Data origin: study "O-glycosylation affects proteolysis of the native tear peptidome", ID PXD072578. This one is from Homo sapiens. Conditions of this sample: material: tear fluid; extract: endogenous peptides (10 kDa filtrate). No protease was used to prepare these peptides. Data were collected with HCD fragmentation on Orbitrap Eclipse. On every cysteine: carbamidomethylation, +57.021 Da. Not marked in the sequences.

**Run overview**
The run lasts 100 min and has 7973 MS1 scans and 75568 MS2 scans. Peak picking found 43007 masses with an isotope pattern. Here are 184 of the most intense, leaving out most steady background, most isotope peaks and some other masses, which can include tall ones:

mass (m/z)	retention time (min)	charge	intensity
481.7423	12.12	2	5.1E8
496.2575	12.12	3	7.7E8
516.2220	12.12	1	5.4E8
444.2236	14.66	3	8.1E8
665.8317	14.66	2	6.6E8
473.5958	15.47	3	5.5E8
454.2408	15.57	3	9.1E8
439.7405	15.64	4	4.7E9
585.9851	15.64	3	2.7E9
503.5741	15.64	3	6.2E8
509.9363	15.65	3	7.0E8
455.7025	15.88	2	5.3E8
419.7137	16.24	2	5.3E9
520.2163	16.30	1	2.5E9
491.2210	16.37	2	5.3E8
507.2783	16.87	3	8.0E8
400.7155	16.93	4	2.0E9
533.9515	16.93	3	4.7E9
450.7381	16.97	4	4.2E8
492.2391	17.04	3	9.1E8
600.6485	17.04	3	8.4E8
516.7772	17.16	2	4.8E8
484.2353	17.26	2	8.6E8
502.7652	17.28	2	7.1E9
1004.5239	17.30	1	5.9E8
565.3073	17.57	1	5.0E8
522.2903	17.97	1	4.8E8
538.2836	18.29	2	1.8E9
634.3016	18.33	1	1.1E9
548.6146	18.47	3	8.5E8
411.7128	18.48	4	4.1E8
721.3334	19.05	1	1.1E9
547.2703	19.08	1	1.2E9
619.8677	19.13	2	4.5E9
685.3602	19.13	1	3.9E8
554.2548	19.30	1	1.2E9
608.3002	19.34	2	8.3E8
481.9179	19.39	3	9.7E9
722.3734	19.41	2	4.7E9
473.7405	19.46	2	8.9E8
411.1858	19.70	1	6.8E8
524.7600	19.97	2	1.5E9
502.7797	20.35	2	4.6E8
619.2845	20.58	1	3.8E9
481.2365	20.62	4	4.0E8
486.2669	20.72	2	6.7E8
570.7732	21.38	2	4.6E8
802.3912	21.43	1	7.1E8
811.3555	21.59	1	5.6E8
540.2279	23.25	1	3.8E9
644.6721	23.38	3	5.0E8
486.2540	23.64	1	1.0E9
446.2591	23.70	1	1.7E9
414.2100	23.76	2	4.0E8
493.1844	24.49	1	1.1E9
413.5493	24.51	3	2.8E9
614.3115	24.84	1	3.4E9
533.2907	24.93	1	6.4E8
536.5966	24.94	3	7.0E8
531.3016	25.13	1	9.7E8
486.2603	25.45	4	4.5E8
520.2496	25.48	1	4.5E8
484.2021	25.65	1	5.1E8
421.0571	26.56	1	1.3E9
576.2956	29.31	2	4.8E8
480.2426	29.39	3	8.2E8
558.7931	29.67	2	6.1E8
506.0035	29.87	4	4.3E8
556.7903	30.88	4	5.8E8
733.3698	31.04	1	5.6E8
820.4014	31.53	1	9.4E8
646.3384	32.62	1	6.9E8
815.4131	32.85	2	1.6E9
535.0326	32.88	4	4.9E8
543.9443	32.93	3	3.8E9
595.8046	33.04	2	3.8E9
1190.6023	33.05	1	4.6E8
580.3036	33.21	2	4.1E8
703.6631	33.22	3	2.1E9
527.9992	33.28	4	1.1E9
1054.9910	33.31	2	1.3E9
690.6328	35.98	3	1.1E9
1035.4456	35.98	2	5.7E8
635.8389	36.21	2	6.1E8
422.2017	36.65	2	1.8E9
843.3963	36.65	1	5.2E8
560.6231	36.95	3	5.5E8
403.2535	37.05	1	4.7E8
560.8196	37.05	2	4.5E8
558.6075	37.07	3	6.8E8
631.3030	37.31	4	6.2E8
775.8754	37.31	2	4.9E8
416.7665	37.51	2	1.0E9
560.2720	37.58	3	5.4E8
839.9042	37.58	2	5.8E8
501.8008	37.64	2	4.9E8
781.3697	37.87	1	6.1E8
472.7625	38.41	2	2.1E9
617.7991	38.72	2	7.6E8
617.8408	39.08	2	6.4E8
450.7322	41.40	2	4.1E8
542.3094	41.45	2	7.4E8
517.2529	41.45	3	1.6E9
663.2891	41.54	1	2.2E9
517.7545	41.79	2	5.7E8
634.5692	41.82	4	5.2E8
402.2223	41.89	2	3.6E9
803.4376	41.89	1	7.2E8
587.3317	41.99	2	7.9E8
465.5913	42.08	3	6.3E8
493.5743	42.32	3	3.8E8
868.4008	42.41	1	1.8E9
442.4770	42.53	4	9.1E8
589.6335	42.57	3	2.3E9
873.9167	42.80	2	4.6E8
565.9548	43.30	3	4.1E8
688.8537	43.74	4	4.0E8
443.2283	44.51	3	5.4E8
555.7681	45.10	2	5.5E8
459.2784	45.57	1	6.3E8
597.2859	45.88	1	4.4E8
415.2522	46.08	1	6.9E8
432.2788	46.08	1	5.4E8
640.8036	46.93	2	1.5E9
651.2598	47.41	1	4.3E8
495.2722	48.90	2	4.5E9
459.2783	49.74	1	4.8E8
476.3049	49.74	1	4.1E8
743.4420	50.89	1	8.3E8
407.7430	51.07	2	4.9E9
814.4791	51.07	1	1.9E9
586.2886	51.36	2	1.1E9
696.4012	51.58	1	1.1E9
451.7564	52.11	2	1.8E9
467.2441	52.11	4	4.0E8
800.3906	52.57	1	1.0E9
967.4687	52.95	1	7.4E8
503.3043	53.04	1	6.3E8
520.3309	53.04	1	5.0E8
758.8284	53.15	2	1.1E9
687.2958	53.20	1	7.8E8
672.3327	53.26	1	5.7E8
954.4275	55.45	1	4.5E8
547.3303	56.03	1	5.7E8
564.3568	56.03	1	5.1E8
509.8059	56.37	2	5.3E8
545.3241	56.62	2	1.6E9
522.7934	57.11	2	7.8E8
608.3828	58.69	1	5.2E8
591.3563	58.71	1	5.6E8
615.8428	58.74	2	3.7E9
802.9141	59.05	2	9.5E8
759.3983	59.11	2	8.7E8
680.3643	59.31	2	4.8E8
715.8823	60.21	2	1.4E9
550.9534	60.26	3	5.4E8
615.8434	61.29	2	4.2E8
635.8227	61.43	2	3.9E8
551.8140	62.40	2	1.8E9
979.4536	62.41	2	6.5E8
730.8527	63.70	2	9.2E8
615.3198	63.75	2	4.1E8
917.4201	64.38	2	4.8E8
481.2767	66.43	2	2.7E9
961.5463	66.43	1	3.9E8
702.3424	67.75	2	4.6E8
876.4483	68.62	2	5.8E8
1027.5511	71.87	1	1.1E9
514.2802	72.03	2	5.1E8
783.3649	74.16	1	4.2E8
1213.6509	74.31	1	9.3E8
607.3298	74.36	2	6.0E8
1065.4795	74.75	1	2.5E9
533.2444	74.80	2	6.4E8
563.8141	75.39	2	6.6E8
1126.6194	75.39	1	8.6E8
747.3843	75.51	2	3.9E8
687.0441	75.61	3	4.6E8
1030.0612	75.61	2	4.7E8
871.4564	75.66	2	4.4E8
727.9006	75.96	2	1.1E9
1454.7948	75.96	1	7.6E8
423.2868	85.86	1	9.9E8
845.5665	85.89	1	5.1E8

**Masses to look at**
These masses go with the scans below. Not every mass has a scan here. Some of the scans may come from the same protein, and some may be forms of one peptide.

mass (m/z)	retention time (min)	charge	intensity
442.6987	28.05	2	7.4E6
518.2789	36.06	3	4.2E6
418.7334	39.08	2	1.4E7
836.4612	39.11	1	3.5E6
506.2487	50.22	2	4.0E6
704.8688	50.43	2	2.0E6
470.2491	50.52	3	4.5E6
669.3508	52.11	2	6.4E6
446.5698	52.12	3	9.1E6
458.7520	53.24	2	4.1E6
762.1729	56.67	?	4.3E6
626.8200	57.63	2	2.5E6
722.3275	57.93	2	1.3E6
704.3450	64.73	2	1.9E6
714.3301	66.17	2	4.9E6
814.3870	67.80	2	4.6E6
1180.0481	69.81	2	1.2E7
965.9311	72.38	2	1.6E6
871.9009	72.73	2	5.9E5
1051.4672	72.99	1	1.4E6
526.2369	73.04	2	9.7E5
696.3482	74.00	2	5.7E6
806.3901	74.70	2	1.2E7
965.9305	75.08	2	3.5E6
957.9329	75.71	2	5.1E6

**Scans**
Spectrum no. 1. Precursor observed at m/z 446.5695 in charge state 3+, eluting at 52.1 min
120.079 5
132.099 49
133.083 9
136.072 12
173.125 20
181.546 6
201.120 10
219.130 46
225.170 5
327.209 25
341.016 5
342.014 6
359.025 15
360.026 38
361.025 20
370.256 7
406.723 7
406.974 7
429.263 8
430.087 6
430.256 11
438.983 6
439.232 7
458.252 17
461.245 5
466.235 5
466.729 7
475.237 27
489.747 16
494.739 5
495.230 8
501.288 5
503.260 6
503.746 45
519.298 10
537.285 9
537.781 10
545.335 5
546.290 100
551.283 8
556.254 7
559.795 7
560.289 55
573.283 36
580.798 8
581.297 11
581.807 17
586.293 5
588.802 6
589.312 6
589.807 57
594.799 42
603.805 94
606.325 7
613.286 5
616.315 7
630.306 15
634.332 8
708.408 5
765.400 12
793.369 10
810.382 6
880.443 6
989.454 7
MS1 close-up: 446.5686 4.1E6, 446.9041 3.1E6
Interpreted peaks:
- 201.120: y2-H2O
- 219.130: y2
- 327.209: b3
- 430.256: a4
- 458.252: b4
- 466.235: b8-H2O++
- 466.729: b8-NH3++
- 475.237: b8++
- 494.739: b9-H2O++
- 495.230: b9-NH3++
- 503.746: b9++
- 545.335: y5
- 551.283: b10-H2O++
- 556.254: b5-NH3
- 560.289: b10++
- 573.283: b5
- 594.799: b11-H2O++
- 603.805: b11++
- 613.286: b6-NH3
- 630.306: b6
- 708.408: y6
- 793.369: b7
- 880.443: y8
- 989.454: b9-NH3
Proposed sequence: RLGMDGYRGISL
Reliability: 99%
From: Lysozyme C (LYZ, P61626)

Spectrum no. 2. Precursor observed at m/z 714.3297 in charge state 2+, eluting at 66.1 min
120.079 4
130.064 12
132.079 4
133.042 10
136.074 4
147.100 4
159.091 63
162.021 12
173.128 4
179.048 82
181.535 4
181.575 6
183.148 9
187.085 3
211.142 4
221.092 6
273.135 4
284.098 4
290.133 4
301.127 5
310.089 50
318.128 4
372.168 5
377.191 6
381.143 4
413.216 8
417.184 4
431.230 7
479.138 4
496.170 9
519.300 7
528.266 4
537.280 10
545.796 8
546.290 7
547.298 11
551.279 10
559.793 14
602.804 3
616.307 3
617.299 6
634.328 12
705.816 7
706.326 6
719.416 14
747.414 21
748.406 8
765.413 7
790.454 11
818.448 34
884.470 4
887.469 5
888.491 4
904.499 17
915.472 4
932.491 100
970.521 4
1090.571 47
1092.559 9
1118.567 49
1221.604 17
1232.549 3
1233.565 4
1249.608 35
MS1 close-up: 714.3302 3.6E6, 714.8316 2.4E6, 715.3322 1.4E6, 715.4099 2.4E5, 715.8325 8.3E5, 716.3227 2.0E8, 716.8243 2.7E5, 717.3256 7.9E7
Interpreted peaks:
- 133.042: imm. C(cam)
- 136.074: imm. Y
- 159.091: imm. W
- 179.048: y1
- 221.092: b2
- 273.135: internal NW-CO
- 290.133: internal WM-CO
- 301.127: internal NW
- 310.089: y2
- 318.128: internal WM
- 377.191: b3
- 417.184: b4-NH3
- 496.170: y3
- 519.300: a5
- 547.298: b5
- 551.279: b10-NH3++
- 559.793: b10++
- 616.307: b11-H2O++
- 617.299: b6-NH3
- 634.328: b6
- 705.816: prec-NH3++
- 719.416: a7
- 747.414: b7
- 790.454: a8
- 818.448: b8
- 904.499: a9
- 915.472: b9-NH3
- 932.491: b9
- 1090.571: a10
- 1118.567: b10
- 1249.608: b11
Proposed sequence: GYRGISLANWMC
Reliability: 99%
From: Lysozyme C (LYZ, P61626)

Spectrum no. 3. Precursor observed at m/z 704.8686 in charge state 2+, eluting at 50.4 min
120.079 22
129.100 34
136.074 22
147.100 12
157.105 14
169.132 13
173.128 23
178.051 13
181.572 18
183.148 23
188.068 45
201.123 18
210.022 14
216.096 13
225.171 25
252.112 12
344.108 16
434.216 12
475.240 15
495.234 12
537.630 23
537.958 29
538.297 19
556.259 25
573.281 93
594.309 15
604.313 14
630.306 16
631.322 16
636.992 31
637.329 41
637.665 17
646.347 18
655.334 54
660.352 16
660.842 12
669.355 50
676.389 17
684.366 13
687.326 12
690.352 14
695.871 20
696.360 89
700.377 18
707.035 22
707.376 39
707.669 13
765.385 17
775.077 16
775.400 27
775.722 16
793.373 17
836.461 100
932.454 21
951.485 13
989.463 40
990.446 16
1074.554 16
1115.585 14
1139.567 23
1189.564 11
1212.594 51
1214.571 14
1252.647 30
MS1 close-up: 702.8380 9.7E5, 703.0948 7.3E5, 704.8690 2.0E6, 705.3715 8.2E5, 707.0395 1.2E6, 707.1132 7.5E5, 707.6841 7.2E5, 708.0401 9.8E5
Compared with scan 1, this peptide measures about 71.04 Da heavier. Recurring here: scan 1's b5, b6, b7 and b8++. Moved by the same mass: scan 1's y8 to 951.485 (y9 here).
Interpreted peaks:
- 136.074: imm. Y
- 434.216: internal GYRG
- 475.240: b8++
- 495.234: b9-NH3++
- 556.259: b5-NH3
- 573.281: b5
- 630.306: b6
- 660.352: b12++
- 695.871: prec-H2O++
- 696.360: prec-NH3++
- 793.373: b7
- 836.461: y8
- 932.454: b8-NH3
- 951.485: y9
- 989.463: b9-NH3
- 1139.567: y11
- 1189.564: b11-NH3
- 1252.647: y12
Proposed sequence: RLGMDGYRGISLA
Reliability: 99%
From: Lysozyme C (LYZ, P61626)

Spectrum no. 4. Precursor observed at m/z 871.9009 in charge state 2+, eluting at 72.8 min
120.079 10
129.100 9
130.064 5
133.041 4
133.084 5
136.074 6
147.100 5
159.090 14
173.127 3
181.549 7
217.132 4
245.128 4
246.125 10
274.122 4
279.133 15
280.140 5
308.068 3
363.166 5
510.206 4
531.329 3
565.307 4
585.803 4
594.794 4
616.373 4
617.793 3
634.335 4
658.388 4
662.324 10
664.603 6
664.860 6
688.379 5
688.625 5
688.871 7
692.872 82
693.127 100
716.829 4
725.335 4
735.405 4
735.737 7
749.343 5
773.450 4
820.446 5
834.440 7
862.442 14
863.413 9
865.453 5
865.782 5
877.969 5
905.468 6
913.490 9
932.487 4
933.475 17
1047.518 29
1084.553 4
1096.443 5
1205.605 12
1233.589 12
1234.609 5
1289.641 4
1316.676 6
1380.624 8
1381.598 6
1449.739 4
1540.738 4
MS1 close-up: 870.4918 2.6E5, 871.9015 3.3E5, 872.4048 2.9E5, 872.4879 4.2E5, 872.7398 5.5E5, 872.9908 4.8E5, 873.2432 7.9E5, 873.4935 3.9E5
Interpreted peaks:
- 133.041: imm. C(cam)
- 136.074: imm. Y
- 159.090: imm. W
- 363.166: y3
- 510.206: y4
- 662.324: b6
- 749.343: b7
- 834.440: a8
- 862.442: b8
- 933.475: b9
- 1047.518: b10
- 1205.605: a11
- 1233.589: b11
- 1380.624: b12
Proposed sequence: DGYRGISLANWM[+15.9949]CLA
Reliability: 99%
From: Lysozyme C (LYZ, P61626)

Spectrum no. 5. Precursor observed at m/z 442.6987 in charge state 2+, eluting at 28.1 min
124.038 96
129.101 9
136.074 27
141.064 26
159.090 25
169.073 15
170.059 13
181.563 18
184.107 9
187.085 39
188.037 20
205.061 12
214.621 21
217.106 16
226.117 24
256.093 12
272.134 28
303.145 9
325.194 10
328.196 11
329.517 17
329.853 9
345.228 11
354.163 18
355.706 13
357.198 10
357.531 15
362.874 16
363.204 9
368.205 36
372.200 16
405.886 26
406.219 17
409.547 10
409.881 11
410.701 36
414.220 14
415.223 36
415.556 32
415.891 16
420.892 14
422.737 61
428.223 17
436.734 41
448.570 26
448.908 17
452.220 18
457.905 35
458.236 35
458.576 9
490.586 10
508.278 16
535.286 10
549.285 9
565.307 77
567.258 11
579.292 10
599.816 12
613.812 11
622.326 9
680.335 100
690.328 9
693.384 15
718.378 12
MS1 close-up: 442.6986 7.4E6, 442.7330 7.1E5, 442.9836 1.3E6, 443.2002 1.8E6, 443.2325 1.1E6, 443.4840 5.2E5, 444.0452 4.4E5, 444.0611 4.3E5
Interpreted peaks:
- 136.074: imm. Y
- 141.064: b2-CH4SO
- 205.061: b2
- 256.093: b3-CH4SO
- 328.196: y3-NH3
- 345.228: y3
- 410.701: prec-CH4SO++
- 508.278: y4
- 565.307: y5
- 680.335: y6
Proposed sequence: GM[+15.9949]DGYRGI
Reliability: 98%
From: Lysozyme C (LYZ, P61626)

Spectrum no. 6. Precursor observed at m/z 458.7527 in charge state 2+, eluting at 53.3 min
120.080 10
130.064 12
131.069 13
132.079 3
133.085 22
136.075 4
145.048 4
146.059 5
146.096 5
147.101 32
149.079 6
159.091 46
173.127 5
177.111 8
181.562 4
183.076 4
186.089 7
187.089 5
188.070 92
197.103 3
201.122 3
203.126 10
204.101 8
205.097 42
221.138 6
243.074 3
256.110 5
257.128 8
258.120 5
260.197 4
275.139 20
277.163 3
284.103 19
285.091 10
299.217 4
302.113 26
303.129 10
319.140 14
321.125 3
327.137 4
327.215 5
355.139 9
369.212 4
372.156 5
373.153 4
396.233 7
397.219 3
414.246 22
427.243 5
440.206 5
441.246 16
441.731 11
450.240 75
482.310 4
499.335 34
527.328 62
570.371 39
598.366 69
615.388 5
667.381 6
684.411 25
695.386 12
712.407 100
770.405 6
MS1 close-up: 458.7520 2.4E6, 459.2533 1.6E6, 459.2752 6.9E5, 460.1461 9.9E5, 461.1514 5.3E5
Interpreted peaks:
- 159.091: imm. W
- 173.127: internal IS-CO
- 186.089: internal AN
- 197.103: b2-NH3
- 201.122: internal IS
- 205.097: y1
- 299.217: a3
- 302.113: y2-NH3
- 319.140: y2
- 327.215: b3
- 373.153: y3-NH3
- 396.233: b4-H2O
- 397.219: b4-NH3
- 414.246: b4
- 450.240: prec-NH3++
- 499.335: a5
- 527.328: b5
- 570.371: a6
- 598.366: b6
- 684.411: a7
- 695.386: b7-NH3
- 712.407: b7
Proposed sequence: RGISLANW
Reliability: 95%
From: Lysozyme C (LYZ, P61626)

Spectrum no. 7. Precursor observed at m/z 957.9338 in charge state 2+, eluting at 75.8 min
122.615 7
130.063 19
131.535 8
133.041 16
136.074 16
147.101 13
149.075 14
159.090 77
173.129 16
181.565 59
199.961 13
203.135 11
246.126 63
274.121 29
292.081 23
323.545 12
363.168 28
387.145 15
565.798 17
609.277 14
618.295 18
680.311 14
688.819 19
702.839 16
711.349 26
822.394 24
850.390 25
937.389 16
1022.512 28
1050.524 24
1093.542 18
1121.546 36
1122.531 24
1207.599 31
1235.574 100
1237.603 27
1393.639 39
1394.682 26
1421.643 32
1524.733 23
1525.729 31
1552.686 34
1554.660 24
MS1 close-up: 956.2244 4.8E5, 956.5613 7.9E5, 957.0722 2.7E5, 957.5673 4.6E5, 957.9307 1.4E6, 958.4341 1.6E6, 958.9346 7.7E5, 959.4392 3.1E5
Interpreted peaks:
- 136.074: imm. Y
- 159.090: imm. W
- 203.135: y2
- 363.168: y3
- 618.295: b12++
- 711.349: b13++
- 822.394: a8
- 850.390: b8
- 1022.512: a10
- 1050.524: b10
- 1093.542: a11
- 1121.546: b11
- 1235.574: b12
- 1421.643: b13
- 1552.686: b14
Proposed sequence: GMDGYRGISLANWMCLA
Reliability: 85%
From: Lysozyme C (LYZ, P61626)

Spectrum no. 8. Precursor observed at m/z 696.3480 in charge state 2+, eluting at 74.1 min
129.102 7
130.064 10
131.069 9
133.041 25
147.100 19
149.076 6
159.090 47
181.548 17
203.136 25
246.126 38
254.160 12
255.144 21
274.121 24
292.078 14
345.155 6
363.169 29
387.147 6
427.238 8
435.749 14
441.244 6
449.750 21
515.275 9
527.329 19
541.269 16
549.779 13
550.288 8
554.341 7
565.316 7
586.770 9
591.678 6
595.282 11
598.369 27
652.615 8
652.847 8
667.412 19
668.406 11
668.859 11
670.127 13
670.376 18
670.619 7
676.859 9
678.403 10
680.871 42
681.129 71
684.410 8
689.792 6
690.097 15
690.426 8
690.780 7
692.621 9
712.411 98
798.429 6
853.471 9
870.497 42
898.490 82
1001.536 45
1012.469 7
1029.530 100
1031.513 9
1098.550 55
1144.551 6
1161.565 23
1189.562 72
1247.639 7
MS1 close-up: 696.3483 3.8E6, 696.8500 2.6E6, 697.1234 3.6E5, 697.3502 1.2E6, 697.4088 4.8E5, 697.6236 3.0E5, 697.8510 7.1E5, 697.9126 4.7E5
Compared with scan 6, this peptide measures about 475.19 Da heavier. Recurring here: that scan's b5, b6 and b7.
Interpreted peaks:
- 133.041: imm. C(cam)
- 159.090: imm. W
- 203.136: y2
- 246.126: internal CL-CO
- 274.121: internal CL
- 292.078: internal MC
- 363.169: y3
- 449.750: b8++
- 515.275: b9++
- 527.329: b5
- 586.770: b10-NH3++
- 595.282: b10++
- 598.369: b6
- 684.410: a7
- 712.411: b7
- 870.497: a8
- 898.490: b8
- 1001.536: a9
- 1029.530: b9
- 1161.565: a10
- 1189.562: b10
Proposed sequence: RGISLANWMCLA
Reliability: 99%
From: Lysozyme C (LYZ, P61626)

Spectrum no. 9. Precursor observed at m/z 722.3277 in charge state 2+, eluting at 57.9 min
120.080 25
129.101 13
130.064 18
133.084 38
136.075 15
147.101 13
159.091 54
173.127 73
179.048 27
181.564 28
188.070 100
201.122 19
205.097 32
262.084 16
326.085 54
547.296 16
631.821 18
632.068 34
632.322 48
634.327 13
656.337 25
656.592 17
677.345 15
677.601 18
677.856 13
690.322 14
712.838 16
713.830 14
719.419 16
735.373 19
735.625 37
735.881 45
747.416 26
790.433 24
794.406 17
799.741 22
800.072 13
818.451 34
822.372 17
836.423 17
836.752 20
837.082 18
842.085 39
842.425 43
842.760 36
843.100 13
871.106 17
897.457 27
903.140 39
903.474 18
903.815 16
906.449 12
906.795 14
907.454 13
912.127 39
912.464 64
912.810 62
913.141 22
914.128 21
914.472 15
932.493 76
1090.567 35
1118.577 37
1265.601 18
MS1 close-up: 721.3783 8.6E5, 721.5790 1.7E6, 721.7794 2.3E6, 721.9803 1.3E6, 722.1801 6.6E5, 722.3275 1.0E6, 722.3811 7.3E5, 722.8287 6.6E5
Compared with scan 2, the neutral mass is about 16.00 Da heavier. Shared peaks include scan 2's b5, b6, b7, b8, b9, b10 and y1. Shifted by that mass: scan 2's b11 to 1265.601, y2 to 326.085.
Interpreted peaks:
- 136.075: imm. Y
- 159.091: imm. W
- 179.048: y1
- 262.084: y2-CH4SO
- 326.085: y2
- 547.296: b5
- 634.327: b6
- 713.830: prec-NH3++
- 719.419: a7
- 747.416: b7
- 818.451: b8
- 914.472: b9-H2O
- 932.493: b9
- 1118.577: b10
- 1265.601: b11
Proposed sequence: GYRGISLANWM[+15.9949]C
Reliability: 99%
From: Lysozyme C (LYZ, P61626)

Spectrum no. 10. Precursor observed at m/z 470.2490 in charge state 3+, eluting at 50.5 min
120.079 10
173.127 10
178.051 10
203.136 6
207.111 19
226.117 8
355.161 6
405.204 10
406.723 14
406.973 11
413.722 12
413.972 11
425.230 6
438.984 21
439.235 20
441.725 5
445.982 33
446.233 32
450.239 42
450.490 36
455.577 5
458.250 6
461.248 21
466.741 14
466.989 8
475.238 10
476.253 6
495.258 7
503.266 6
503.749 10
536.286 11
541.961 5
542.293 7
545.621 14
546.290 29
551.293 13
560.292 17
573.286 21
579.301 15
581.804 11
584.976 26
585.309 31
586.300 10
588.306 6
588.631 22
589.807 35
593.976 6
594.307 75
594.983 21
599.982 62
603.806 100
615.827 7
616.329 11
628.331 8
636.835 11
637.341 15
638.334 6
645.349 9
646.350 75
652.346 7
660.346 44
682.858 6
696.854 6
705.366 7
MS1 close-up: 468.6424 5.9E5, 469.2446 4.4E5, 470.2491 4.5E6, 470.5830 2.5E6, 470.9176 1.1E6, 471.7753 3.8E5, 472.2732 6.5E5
The same neutral mass as scan 3, at another charge and at about the same time. Shared peaks include scan 3's b5, b8++ and b12++.
Interpreted peaks:
- 203.136: y2
- 458.250: b4
- 475.238: b8++
- 476.253: y9++
- 503.749: b9++
- 551.293: b10-H2O++
- 560.292: b10++
- 573.286: b5
- 603.806: b11++
- 660.346: b12++
Proposed sequence: RLGMDGYRGISLA
Reliability: 99%
From: Lysozyme C (LYZ, P61626)

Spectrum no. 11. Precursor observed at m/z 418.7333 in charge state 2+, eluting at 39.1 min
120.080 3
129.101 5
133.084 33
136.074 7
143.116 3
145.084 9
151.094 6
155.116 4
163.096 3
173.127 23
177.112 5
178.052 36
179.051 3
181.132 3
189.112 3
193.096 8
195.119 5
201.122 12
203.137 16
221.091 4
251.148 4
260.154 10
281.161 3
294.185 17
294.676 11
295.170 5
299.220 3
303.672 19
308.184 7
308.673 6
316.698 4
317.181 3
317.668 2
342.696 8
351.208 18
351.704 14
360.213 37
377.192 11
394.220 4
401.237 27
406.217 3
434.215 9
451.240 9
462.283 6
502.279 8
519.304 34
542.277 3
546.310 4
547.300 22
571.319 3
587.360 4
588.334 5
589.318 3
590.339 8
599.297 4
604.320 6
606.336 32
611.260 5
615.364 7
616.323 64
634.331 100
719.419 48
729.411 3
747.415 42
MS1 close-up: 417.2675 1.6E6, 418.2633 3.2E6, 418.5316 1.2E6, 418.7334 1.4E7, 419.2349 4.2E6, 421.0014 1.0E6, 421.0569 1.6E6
Compared with scan 2, this peptide measures about 591.19 Da lighter. Recurring here: scan 2's b2, b3, b5, b6 and b7.
Interpreted peaks:
- 136.074: imm. Y
- 193.096: a2
- 203.137: y2
- 221.091: b2
- 317.668: b6++
- 377.192: b3
- 406.217: a4
- 434.215: b4
- 519.304: a5
- 547.300: b5
- 606.336: a6
- 616.323: b6-H2O
- 634.331: b6
- 719.419: a7
- 729.411: b7-H2O
- 747.415: b7
Proposed sequence: GYRGISLA
Reliability: 95%
From: Lysozyme C (LYZ, P61626)

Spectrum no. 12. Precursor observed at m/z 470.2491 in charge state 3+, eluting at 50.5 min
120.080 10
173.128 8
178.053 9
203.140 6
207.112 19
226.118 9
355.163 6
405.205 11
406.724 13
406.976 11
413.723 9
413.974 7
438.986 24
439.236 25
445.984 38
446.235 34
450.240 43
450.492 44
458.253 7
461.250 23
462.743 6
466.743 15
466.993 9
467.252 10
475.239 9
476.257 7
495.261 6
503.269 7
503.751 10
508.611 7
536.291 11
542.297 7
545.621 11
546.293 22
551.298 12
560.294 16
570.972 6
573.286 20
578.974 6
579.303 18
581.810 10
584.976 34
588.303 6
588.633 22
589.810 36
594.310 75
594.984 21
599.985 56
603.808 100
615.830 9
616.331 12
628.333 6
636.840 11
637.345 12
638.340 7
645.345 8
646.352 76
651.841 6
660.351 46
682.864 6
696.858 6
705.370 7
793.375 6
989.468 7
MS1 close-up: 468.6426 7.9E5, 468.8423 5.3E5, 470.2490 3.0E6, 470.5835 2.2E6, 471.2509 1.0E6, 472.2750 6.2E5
Same precursor as scan 10 and at about the same time. Recurring here: that scan's b4, b5, b8++, b9++, b10++, b11++, b12++ and y2.
Interpreted peaks:
- 203.140: y2
- 458.253: b4
- 467.252: y9-H2O++
- 475.239: b8++
- 503.751: b9++
- 560.294: b10++
- 573.286: b5
- 603.808: b11++
- 651.841: b12-NH3++
- 660.351: b12++
- 793.375: b7
- 989.468: b9-NH3
Proposed sequence: RLGMDGYRGISLA
Reliability: 99%
From: Lysozyme C (LYZ, P61626)

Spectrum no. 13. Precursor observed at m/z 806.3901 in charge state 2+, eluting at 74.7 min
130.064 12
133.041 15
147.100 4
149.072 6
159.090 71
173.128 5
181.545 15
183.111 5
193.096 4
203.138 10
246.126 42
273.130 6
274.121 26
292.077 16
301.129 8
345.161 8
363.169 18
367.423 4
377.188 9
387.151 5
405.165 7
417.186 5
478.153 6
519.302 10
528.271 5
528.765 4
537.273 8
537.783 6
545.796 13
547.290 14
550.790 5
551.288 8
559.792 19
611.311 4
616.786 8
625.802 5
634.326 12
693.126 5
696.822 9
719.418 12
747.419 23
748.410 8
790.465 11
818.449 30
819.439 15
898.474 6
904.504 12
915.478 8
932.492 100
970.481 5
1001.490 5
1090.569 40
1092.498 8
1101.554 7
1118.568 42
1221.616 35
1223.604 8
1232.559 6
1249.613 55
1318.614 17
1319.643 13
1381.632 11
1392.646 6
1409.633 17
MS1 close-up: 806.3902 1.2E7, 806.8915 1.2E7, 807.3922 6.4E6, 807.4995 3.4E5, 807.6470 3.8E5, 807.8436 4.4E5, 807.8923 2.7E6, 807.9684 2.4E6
Relative to scan 2, the neutral mass is about 184.12 Da heavier. The peaks in common include scan 2's b5, b6, b7, b8, b9, b10, b10++ and b11. Shifted by that mass: that scan's y1 to 363.169 (y3 here).
Interpreted peaks:
- 133.041: imm. C(cam)
- 159.090: imm. W
- 193.096: a2
- 203.138: y2
- 246.126: internal CL-CO
- 274.121: internal CL
- 292.077: internal MC
- 301.129: internal NW
- 345.161: y3-H2O
- 363.169: y3
- 377.188: b3
- 417.186: b4-NH3
- 478.153: internal WMC
- 519.302: a5
- 547.290: b5
- 550.790: b10-H2O++
- 559.792: b10++
- 616.786: b11-NH3++
- 634.326: b6
- 696.822: b12-NH3++
- 719.418: a7
- 747.419: b7
- 818.449: b8
- 915.478: b9-NH3
- 932.492: b9
- 1090.569: a10
- 1101.554: b10-NH3
- 1118.568: b10
- 1221.616: a11
- 1249.613: b11
- 1409.633: b12
Proposed sequence: GYRGISLANWMCLA
Reliability: 99%
From: Lysozyme C (LYZ, P61626)

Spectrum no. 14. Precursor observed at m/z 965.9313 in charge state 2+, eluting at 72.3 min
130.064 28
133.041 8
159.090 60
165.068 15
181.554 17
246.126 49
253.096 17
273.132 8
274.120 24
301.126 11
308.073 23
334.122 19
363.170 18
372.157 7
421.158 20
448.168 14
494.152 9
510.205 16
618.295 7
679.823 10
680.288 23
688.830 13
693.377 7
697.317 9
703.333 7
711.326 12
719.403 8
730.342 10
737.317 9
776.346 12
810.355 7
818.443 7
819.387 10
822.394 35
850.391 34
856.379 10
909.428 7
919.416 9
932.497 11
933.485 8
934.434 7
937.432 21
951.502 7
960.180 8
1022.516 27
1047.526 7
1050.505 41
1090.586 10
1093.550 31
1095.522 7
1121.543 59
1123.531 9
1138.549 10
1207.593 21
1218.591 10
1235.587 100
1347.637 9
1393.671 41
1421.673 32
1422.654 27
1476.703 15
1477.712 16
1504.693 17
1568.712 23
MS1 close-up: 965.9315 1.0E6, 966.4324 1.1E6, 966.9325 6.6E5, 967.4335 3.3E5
Relative to scan 7, this peptide measures about 15.99 Da heavier. The peaks in common include that scan's b8, b10, b11, b12, b12++, b13 and y3. Moved by the same mass: scan 7's b14 to 1568.712.
Interpreted peaks:
- 159.090: imm. W
- 246.126: internal CL-CO
- 274.120: internal CL
- 308.073: internal M[+15.9949]C
- 334.122: internal WM[+15.9949]
- 363.170: y3
- 421.158: internal M[+15.9949]CL
- 448.168: internal NWM[+15.9949]
- 494.152: internal WM[+15.9949]C
- 510.205: y4
- 618.295: b12++
- 680.288: b6
- 711.326: b13++
- 737.317: b7
- 776.346: b14-NH3++
- 822.394: a8
- 850.391: b8
- 909.428: a9
- 919.416: b9-H2O
- 937.432: b9
- 1022.516: a10
- 1050.505: b10
- 1093.550: a11
- 1121.543: b11
- 1207.593: a12
- 1235.587: b12
- 1393.671: a13
- 1421.673: b13
- 1568.712: b14
Proposed sequence: GMDGYRGISLANWM[+15.9949]CLA
Reliability: 99%
From: Lysozyme C (LYZ, P61626)

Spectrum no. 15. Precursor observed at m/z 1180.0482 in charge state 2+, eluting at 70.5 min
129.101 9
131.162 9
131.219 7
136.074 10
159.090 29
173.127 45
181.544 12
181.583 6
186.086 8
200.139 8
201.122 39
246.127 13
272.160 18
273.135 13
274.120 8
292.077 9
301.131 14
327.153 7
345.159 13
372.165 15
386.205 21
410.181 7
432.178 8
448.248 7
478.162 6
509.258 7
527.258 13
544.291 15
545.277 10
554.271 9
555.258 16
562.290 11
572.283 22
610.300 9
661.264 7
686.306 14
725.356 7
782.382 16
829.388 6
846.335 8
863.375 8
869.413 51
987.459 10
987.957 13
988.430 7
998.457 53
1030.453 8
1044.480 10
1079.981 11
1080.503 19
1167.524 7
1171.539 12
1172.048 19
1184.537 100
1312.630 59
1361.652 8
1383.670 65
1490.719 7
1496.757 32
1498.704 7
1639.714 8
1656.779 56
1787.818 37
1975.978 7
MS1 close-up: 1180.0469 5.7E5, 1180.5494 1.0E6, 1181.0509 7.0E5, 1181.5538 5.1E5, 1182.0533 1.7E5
Interpreted peaks:
- 136.074: imm. Y
- 159.090: imm. W
- 173.127: a2
- 186.086: internal AN
- 200.139: internal AK
- 201.122: b2
- 246.127: internal CL-CO
- 272.160: b3
- 273.135: internal NW-CO
- 274.120: internal CL
- 292.077: internal MC
- 301.131: internal NW
- 345.159: internal CLA
- 372.165: internal ANW
- 386.205: b4
- 448.248: y4
- 478.162: internal WMC
- 544.291: y5-H2O
- 545.277: y5-NH3
- 554.271: b5-H2O
- 555.258: b5-NH3
- 562.290: y5
- 572.283: b5
- 686.306: b6-NH3
- 725.356: y6
- 782.382: y7
- 846.335: b7-NH3
- 869.413: y8
- 987.459: y16++
- 987.957: y16++ isotope
- 998.457: y9
- 1030.453: b9-NH3
- 1044.480: y17++
- 1079.981: y18++
- 1167.524: y10-NH3
- 1171.539: prec-NH3++
- 1172.048: prec-NH3++ isotope
- 1184.537: y10
- 1312.630: y11
- 1361.652: b11
- 1383.670: y12
- 1490.719: b12
- 1496.757: y13
- 1656.779: y14
- 1787.818: y15
Proposed sequence: SLANWMCLAKWESGYNTRAT
Reliability: 99%
From: Lysozyme C (LYZ, P61626)

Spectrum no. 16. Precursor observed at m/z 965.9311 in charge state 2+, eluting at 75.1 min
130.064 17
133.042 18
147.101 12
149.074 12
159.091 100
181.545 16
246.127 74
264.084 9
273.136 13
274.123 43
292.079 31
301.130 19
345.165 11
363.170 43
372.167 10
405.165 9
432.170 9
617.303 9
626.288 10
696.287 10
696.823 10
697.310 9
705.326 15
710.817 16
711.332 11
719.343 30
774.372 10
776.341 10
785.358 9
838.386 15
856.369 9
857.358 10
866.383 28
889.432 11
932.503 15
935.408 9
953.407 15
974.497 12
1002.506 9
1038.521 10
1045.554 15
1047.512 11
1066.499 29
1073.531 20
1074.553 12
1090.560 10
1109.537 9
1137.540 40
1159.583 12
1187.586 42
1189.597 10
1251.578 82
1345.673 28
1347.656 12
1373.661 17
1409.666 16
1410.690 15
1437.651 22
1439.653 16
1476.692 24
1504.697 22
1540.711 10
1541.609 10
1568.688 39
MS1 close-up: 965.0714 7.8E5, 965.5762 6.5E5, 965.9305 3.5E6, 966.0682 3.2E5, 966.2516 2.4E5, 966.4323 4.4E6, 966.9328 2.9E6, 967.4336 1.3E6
Relative to scan 7, the neutral mass is about 15.99 Da heavier. Recurring here: scan 7's y3. Shifted by that mass, divided by the ion's charge: that scan's b8 to 866.383, b10 to 1066.499, b11 to 1137.540, b12 to 1251.578, b12++ to 626.288.
Interpreted peaks:
- 133.042: imm. C(cam)
- 159.091: imm. W
- 246.127: internal CL-CO
- 264.084: internal MC-CO
- 273.136: internal NW-CO
- 274.123: internal CL
- 292.079: internal MC
- 301.130: internal NW
- 363.170: y3
- 372.167: internal ANW
- 405.165: internal MCL
- 432.170: internal NWM
- 626.288: b12++
- 696.287: b6
- 710.817: b13-NH3++
- 719.343: b13++
- 776.341: b14-NH3++
- 838.386: a8
- 856.369: b15-NH3++
- 866.383: b8
- 935.408: b9-H2O
- 953.407: b9
- 1002.506: b10-CH4SO
- 1066.499: b10
- 1073.531: b11-CH4SO
- 1109.537: a11
- 1137.540: b11
- 1187.586: b12-CH4SO
- 1251.578: b12
- 1373.661: y12-H2O
- 1409.666: a13
- 1437.651: b13
- 1504.697: b14-CH4SO
- 1540.711: a14
- 1568.688: b14
Proposed sequence: GM[+15.9949]DGYRGISLANWMCLA
Reliability: 99%
From: Lysozyme C (LYZ, P61626)

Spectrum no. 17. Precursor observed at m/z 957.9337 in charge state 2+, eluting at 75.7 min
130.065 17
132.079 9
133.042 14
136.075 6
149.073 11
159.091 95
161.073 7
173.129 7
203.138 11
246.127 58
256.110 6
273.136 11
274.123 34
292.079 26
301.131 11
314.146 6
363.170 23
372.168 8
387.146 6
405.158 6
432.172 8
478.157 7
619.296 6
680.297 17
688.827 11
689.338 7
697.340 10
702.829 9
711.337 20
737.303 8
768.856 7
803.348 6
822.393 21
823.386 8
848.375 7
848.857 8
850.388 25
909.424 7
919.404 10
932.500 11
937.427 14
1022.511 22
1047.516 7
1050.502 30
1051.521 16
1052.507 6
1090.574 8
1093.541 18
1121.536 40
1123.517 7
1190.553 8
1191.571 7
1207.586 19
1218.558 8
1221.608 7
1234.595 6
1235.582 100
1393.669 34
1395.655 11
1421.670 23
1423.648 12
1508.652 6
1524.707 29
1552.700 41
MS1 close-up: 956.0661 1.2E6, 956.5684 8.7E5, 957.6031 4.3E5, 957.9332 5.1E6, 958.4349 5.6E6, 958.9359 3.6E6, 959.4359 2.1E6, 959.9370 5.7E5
Same precursor as scan 7 and at about the same time. The peaks in common include that scan's b10, b11, b12, b13, b13++, b14, y2 and y3.
Interpreted peaks:
- 133.042: imm. C(cam)
- 136.075: imm. Y
- 159.091: imm. W
- 161.073: a2
- 203.138: y2
- 246.127: internal CL-CO
- 273.136: internal NW-CO
- 274.123: internal CL
- 292.079: internal MC
- 301.131: internal NW
- 363.170: y3
- 372.168: internal ANW
- 432.172: internal NWM
- 478.157: internal WMC
- 680.297: y5
- 702.829: b13-NH3++
- 711.337: b13++
- 737.303: b7
- 822.393: a8
- 850.388: b8
- 909.424: a9
- 919.404: b9-H2O
- 937.427: b9
- 1022.511: a10
- 1050.502: b10
- 1093.541: a11
- 1121.536: b11
- 1207.586: a12
- 1218.558: b12-NH3
- 1235.582: b12
- 1393.669: a13
- 1421.670: b13
- 1524.707: a14
- 1552.700: b14
Proposed sequence: GMDGYRGISLANWMCLA
Reliability: 90%
Alternatives: GMDGYGRISLANWMCLA [5%]
Two adjacent residues could be the other way round.
From: Lysozyme C (LYZ, P61626)

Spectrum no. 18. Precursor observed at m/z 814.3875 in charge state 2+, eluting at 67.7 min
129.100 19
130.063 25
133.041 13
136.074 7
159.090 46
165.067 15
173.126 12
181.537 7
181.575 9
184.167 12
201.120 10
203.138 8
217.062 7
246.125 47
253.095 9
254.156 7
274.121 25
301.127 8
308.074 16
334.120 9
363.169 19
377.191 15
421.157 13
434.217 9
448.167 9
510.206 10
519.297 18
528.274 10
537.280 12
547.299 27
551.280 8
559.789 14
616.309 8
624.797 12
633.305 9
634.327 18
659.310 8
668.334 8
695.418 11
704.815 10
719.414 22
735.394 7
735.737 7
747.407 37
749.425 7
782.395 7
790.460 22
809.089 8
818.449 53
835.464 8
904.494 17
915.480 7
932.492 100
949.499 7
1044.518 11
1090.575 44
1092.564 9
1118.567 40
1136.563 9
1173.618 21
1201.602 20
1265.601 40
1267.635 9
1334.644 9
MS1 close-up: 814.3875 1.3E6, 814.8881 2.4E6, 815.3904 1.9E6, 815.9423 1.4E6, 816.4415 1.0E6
Against scan 13, this peptide measures about 15.99 Da heavier. Recurring here: that scan's b6, b7, b8, b9, b10, b10++, y2 and y3. Shifted by that mass: that scan's b11 to 1265.601.
Interpreted peaks:
- 133.041: imm. C(cam)
- 136.074: imm. Y
- 159.090: imm. W
- 203.138: y2
- 246.125: internal CL-CO
- 274.121: internal CL
- 301.127: internal NW
- 308.074: internal M[+15.9949]C
- 334.120: internal WM[+15.9949]
- 363.169: y3
- 377.191: b3
- 421.157: internal M[+15.9949]CL
- 434.217: b4
- 510.206: y4
- 547.299: b5
- 551.280: b10-NH3++
- 559.789: b10++
- 624.797: b11-NH3++
- 633.305: b11++
- 634.327: b6
- 704.815: b12-NH3++
- 719.414: a7
- 747.407: b7
- 818.449: b8
- 904.494: a9
- 932.492: b9
- 1090.575: a10
- 1118.567: b10
- 1201.602: b11-CH4SO
- 1265.601: b11
Proposed sequence: GYRGISLANWM[+15.9949]CLA
Reliability: 99%
From: Lysozyme C (LYZ, P61626)

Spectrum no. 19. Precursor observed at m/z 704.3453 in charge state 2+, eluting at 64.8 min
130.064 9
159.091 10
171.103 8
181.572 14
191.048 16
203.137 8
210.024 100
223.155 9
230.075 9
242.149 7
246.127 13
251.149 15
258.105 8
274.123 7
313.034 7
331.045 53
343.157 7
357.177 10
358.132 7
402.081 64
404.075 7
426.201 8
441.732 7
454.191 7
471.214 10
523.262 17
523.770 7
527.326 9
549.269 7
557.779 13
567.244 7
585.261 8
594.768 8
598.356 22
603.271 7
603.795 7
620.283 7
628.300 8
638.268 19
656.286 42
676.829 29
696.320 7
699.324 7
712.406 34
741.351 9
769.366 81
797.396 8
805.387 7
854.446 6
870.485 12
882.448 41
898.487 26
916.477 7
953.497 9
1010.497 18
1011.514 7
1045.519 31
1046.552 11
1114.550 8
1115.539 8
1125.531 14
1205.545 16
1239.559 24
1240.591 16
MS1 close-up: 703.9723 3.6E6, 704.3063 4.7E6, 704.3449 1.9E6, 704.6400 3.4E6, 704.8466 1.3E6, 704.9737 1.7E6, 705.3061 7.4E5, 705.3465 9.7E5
Relative to scan 8, this peptide measures about 15.99 Da heavier. Recurring here: that scan's b5, b6, b7, b8 and y2. Shifted by that mass, divided by the ion's charge: scan 8's b9 to 1045.519, b9++ to 523.262, b10 to 1205.545, b10++ to 603.271.
Interpreted peaks:
- 159.091: imm. W
- 203.137: y2
- 523.262: b9++
- 527.326: b5
- 594.768: b10-NH3++
- 598.356: b6
- 603.271: b10++
- 712.406: b7
- 870.485: a8
- 898.487: b8
- 1045.519: b9
- 1205.545: b10
Proposed sequence: RGISLANWM[+15.9949]CLA
Reliability: 99%
From: Lysozyme C (LYZ, P61626)

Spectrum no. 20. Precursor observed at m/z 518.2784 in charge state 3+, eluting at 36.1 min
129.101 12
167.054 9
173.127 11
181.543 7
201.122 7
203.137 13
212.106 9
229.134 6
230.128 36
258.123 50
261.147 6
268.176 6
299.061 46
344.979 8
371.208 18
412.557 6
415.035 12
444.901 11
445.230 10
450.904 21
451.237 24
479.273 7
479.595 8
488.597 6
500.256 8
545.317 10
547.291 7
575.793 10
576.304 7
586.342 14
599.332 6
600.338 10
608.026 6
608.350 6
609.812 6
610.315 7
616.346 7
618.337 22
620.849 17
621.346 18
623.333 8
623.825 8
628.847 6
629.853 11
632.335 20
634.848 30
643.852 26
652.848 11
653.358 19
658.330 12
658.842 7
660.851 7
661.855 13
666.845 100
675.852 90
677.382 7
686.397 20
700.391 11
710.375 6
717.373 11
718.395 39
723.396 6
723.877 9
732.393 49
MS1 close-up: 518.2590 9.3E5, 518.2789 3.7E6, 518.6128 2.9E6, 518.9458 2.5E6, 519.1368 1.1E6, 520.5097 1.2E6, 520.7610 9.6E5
Against scan 12, the neutral mass is about 144.09 Da heavier. Recurring here: that scan's y2. Moved by the same mass, divided by the ion's charge: that scan's b5 to 717.373 (b6 here), b9++ to 575.793 (b10++ here), b10++ to 632.335 (b11++ here), b11++ to 675.852 (b12++ here), b12++ to 732.393 (b13++ here).
Interpreted peaks:
- 203.137: y2
- 268.176: b2-NH3
- 575.793: b10++
- 623.333: b11-H2O++
- 623.825: b11-NH3++
- 632.335: b11++
- 666.845: b12-H2O++
- 675.852: b12++
- 717.373: b6
- 723.877: b13-NH3++
- 732.393: b13++
Proposed sequence: KRLGM[+15.9949]DGYRGISLA
Reliability: 90%
From: Lysozyme C (LYZ, P61626)

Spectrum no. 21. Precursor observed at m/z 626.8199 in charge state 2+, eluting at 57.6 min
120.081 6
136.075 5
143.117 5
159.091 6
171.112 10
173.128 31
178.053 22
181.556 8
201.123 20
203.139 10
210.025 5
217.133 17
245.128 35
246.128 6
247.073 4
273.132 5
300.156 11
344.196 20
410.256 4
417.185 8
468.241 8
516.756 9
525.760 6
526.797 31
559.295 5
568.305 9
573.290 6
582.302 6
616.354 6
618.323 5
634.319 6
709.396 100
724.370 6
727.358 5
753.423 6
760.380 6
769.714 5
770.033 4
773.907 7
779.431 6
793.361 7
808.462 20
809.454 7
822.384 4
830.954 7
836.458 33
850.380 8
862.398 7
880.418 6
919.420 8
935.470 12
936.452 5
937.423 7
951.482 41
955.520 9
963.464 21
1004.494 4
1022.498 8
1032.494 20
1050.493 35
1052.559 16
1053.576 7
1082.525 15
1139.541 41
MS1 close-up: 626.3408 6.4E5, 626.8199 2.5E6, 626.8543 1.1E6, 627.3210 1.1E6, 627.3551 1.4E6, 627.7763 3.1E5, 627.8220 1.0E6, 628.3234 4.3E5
Relative to scan 3, this peptide measures about 156.10 Da lighter. The peaks in common include scan 3's y8 and y9. Shifted by that mass, divided by the ion's charge: scan 3's b12++ to 582.302 (b11++ here).
Interpreted peaks:
- 136.075: imm. Y
- 143.117: a2
- 171.112: b2
- 203.139: y2
- 525.760: b10++
- 573.290: b11-H2O++
- 582.302: b11++
- 779.431: y7
- 793.361: b7
- 822.384: a8
- 836.458: y8
- 850.380: b8
- 935.470: a9
- 951.482: y9
- 963.464: b9
- 1022.498: a10
- 1032.494: b10-H2O
- 1050.493: b10
- 1082.525: y10
- 1139.541: y11
Proposed sequence: LGMDGYRGISLA
Reliability: 99%
From: Lysozyme C (LYZ, P61626)

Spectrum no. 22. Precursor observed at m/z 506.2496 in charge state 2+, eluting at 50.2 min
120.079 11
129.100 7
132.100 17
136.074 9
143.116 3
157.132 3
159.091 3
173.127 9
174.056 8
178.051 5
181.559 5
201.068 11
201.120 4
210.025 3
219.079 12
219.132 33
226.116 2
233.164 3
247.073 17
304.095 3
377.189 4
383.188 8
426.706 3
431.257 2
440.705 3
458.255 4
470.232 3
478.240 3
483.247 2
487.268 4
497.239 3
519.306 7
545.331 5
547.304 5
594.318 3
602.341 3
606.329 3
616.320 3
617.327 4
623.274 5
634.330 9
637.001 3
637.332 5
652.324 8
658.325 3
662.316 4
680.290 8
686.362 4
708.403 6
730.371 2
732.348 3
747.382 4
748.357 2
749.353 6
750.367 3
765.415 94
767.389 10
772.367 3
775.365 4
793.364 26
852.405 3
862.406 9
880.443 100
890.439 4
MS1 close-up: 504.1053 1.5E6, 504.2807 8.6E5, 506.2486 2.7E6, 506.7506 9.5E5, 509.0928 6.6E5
Against scan 1, the neutral mass is about 326.20 Da lighter. Recurring here: scan 1's y2, y5, y6 and y8. Moved by the same mass, divided by the ion's charge: scan 1's b6 to 304.095 (b3 here), b11++ to 440.705 (b8++ here).
Interpreted peaks:
- 132.100: y1
- 136.074: imm. Y
- 201.120: y2-H2O
- 219.079: a2
- 219.132: y2
- 247.073: b2
- 304.095: b3
- 377.189: internal GYR
- 440.705: b8++
- 497.239: prec-H2O++
- 545.331: y5
- 680.290: b6
- 708.403: y6
- 765.415: y7
- 775.365: b7-H2O
- 793.364: b7
- 880.443: y8
Proposed sequence: MDGYRGISL
Reliability: 99%
From: Lysozyme C (LYZ, P61626)

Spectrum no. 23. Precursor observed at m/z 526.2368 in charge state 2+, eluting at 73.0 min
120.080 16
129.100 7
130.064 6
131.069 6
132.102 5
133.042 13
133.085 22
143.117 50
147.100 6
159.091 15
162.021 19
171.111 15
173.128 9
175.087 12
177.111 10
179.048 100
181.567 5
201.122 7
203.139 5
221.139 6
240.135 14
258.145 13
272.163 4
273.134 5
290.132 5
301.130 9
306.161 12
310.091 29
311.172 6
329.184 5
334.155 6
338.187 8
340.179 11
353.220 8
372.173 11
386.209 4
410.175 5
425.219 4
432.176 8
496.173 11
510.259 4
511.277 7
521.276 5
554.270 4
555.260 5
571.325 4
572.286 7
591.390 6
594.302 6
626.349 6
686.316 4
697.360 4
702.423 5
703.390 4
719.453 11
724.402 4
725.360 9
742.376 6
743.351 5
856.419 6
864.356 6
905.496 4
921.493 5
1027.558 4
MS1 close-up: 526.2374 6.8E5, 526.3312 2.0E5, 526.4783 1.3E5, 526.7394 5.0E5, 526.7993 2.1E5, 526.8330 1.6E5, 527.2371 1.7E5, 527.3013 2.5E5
Compared with scan 2, the neutral mass is about 376.19 Da lighter. Recurring here: that scan's y1, y2 and y3. Shifted by that mass: scan 2's b5 to 171.111 (b2 here), b6 to 258.145 (b3 here), b10 to 742.376 (b7 here).
Interpreted peaks:
- 133.042: imm. C(cam)
- 143.117: a2
- 159.091: imm. W
- 171.111: b2
- 173.128: internal IS-CO
- 179.048: y1
- 201.122: internal IS
- 240.135: b3-H2O
- 258.145: b3
- 273.134: internal NW-CO
- 301.130: internal NW
- 310.091: y2
- 353.220: b4-H2O
- 496.173: y3
- 725.360: b7-NH3
- 742.376: b7
- 856.419: b8-NH3
Proposed sequence: GISLANWMC
Reliability: 90%
From: Lysozyme C (LYZ, P61626)

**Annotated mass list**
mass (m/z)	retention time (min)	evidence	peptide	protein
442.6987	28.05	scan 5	GM[+15.9949]DGYRGI	LYZ
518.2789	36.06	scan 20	KRLGM[+15.9949]DGYRGISLA	LYZ
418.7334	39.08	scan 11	GYRGISLA	LYZ
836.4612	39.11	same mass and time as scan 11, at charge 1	GYRGISLA	LYZ
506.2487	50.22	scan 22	MDGYRGISL	LYZ
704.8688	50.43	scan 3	RLGMDGYRGISLA	LYZ
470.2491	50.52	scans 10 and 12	RLGMDGYRGISLA	LYZ
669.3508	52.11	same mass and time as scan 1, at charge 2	RLGMDGYRGISL	LYZ
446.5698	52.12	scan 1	RLGMDGYRGISL	LYZ
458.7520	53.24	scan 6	RGISLANW	LYZ
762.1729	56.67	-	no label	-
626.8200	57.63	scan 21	LGMDGYRGISLA	LYZ
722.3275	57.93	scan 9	GYRGISLANWM[+15.9949]C	LYZ
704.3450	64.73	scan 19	RGISLANWM[+15.9949]CLA	LYZ
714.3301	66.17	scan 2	GYRGISLANWMC	LYZ
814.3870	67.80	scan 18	GYRGISLANWM[+15.9949]CLA	LYZ
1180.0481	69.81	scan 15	SLANWMCLAKWESGYNTRAT	LYZ
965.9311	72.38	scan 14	GMDGYRGISLANWM[+15.9949]CLA	LYZ
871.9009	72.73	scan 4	DGYRGISLANWM[+15.9949]CLA	LYZ
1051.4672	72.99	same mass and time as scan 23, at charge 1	GISLANWMC	LYZ
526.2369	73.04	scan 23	GISLANWMC	LYZ
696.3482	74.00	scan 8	RGISLANWMCLA	LYZ
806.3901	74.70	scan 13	GYRGISLANWMCLA	LYZ
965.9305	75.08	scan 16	GM[+15.9949]DGYRGISLANWMCLA	LYZ
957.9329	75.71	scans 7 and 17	GMDGYRGISLANWMCLA	LYZ

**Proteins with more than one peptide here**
- Scans 1, 2, 3, 4, 5, 6, 7, 8, 9, 10, 11, 12, 13, 14, 15, 16, 17, 18, 19, 20, 21, 22 and 23: 15 peptides of Lysozyme C (LYZ, P61626). These scans cover residues 31-61 of its 148 residues.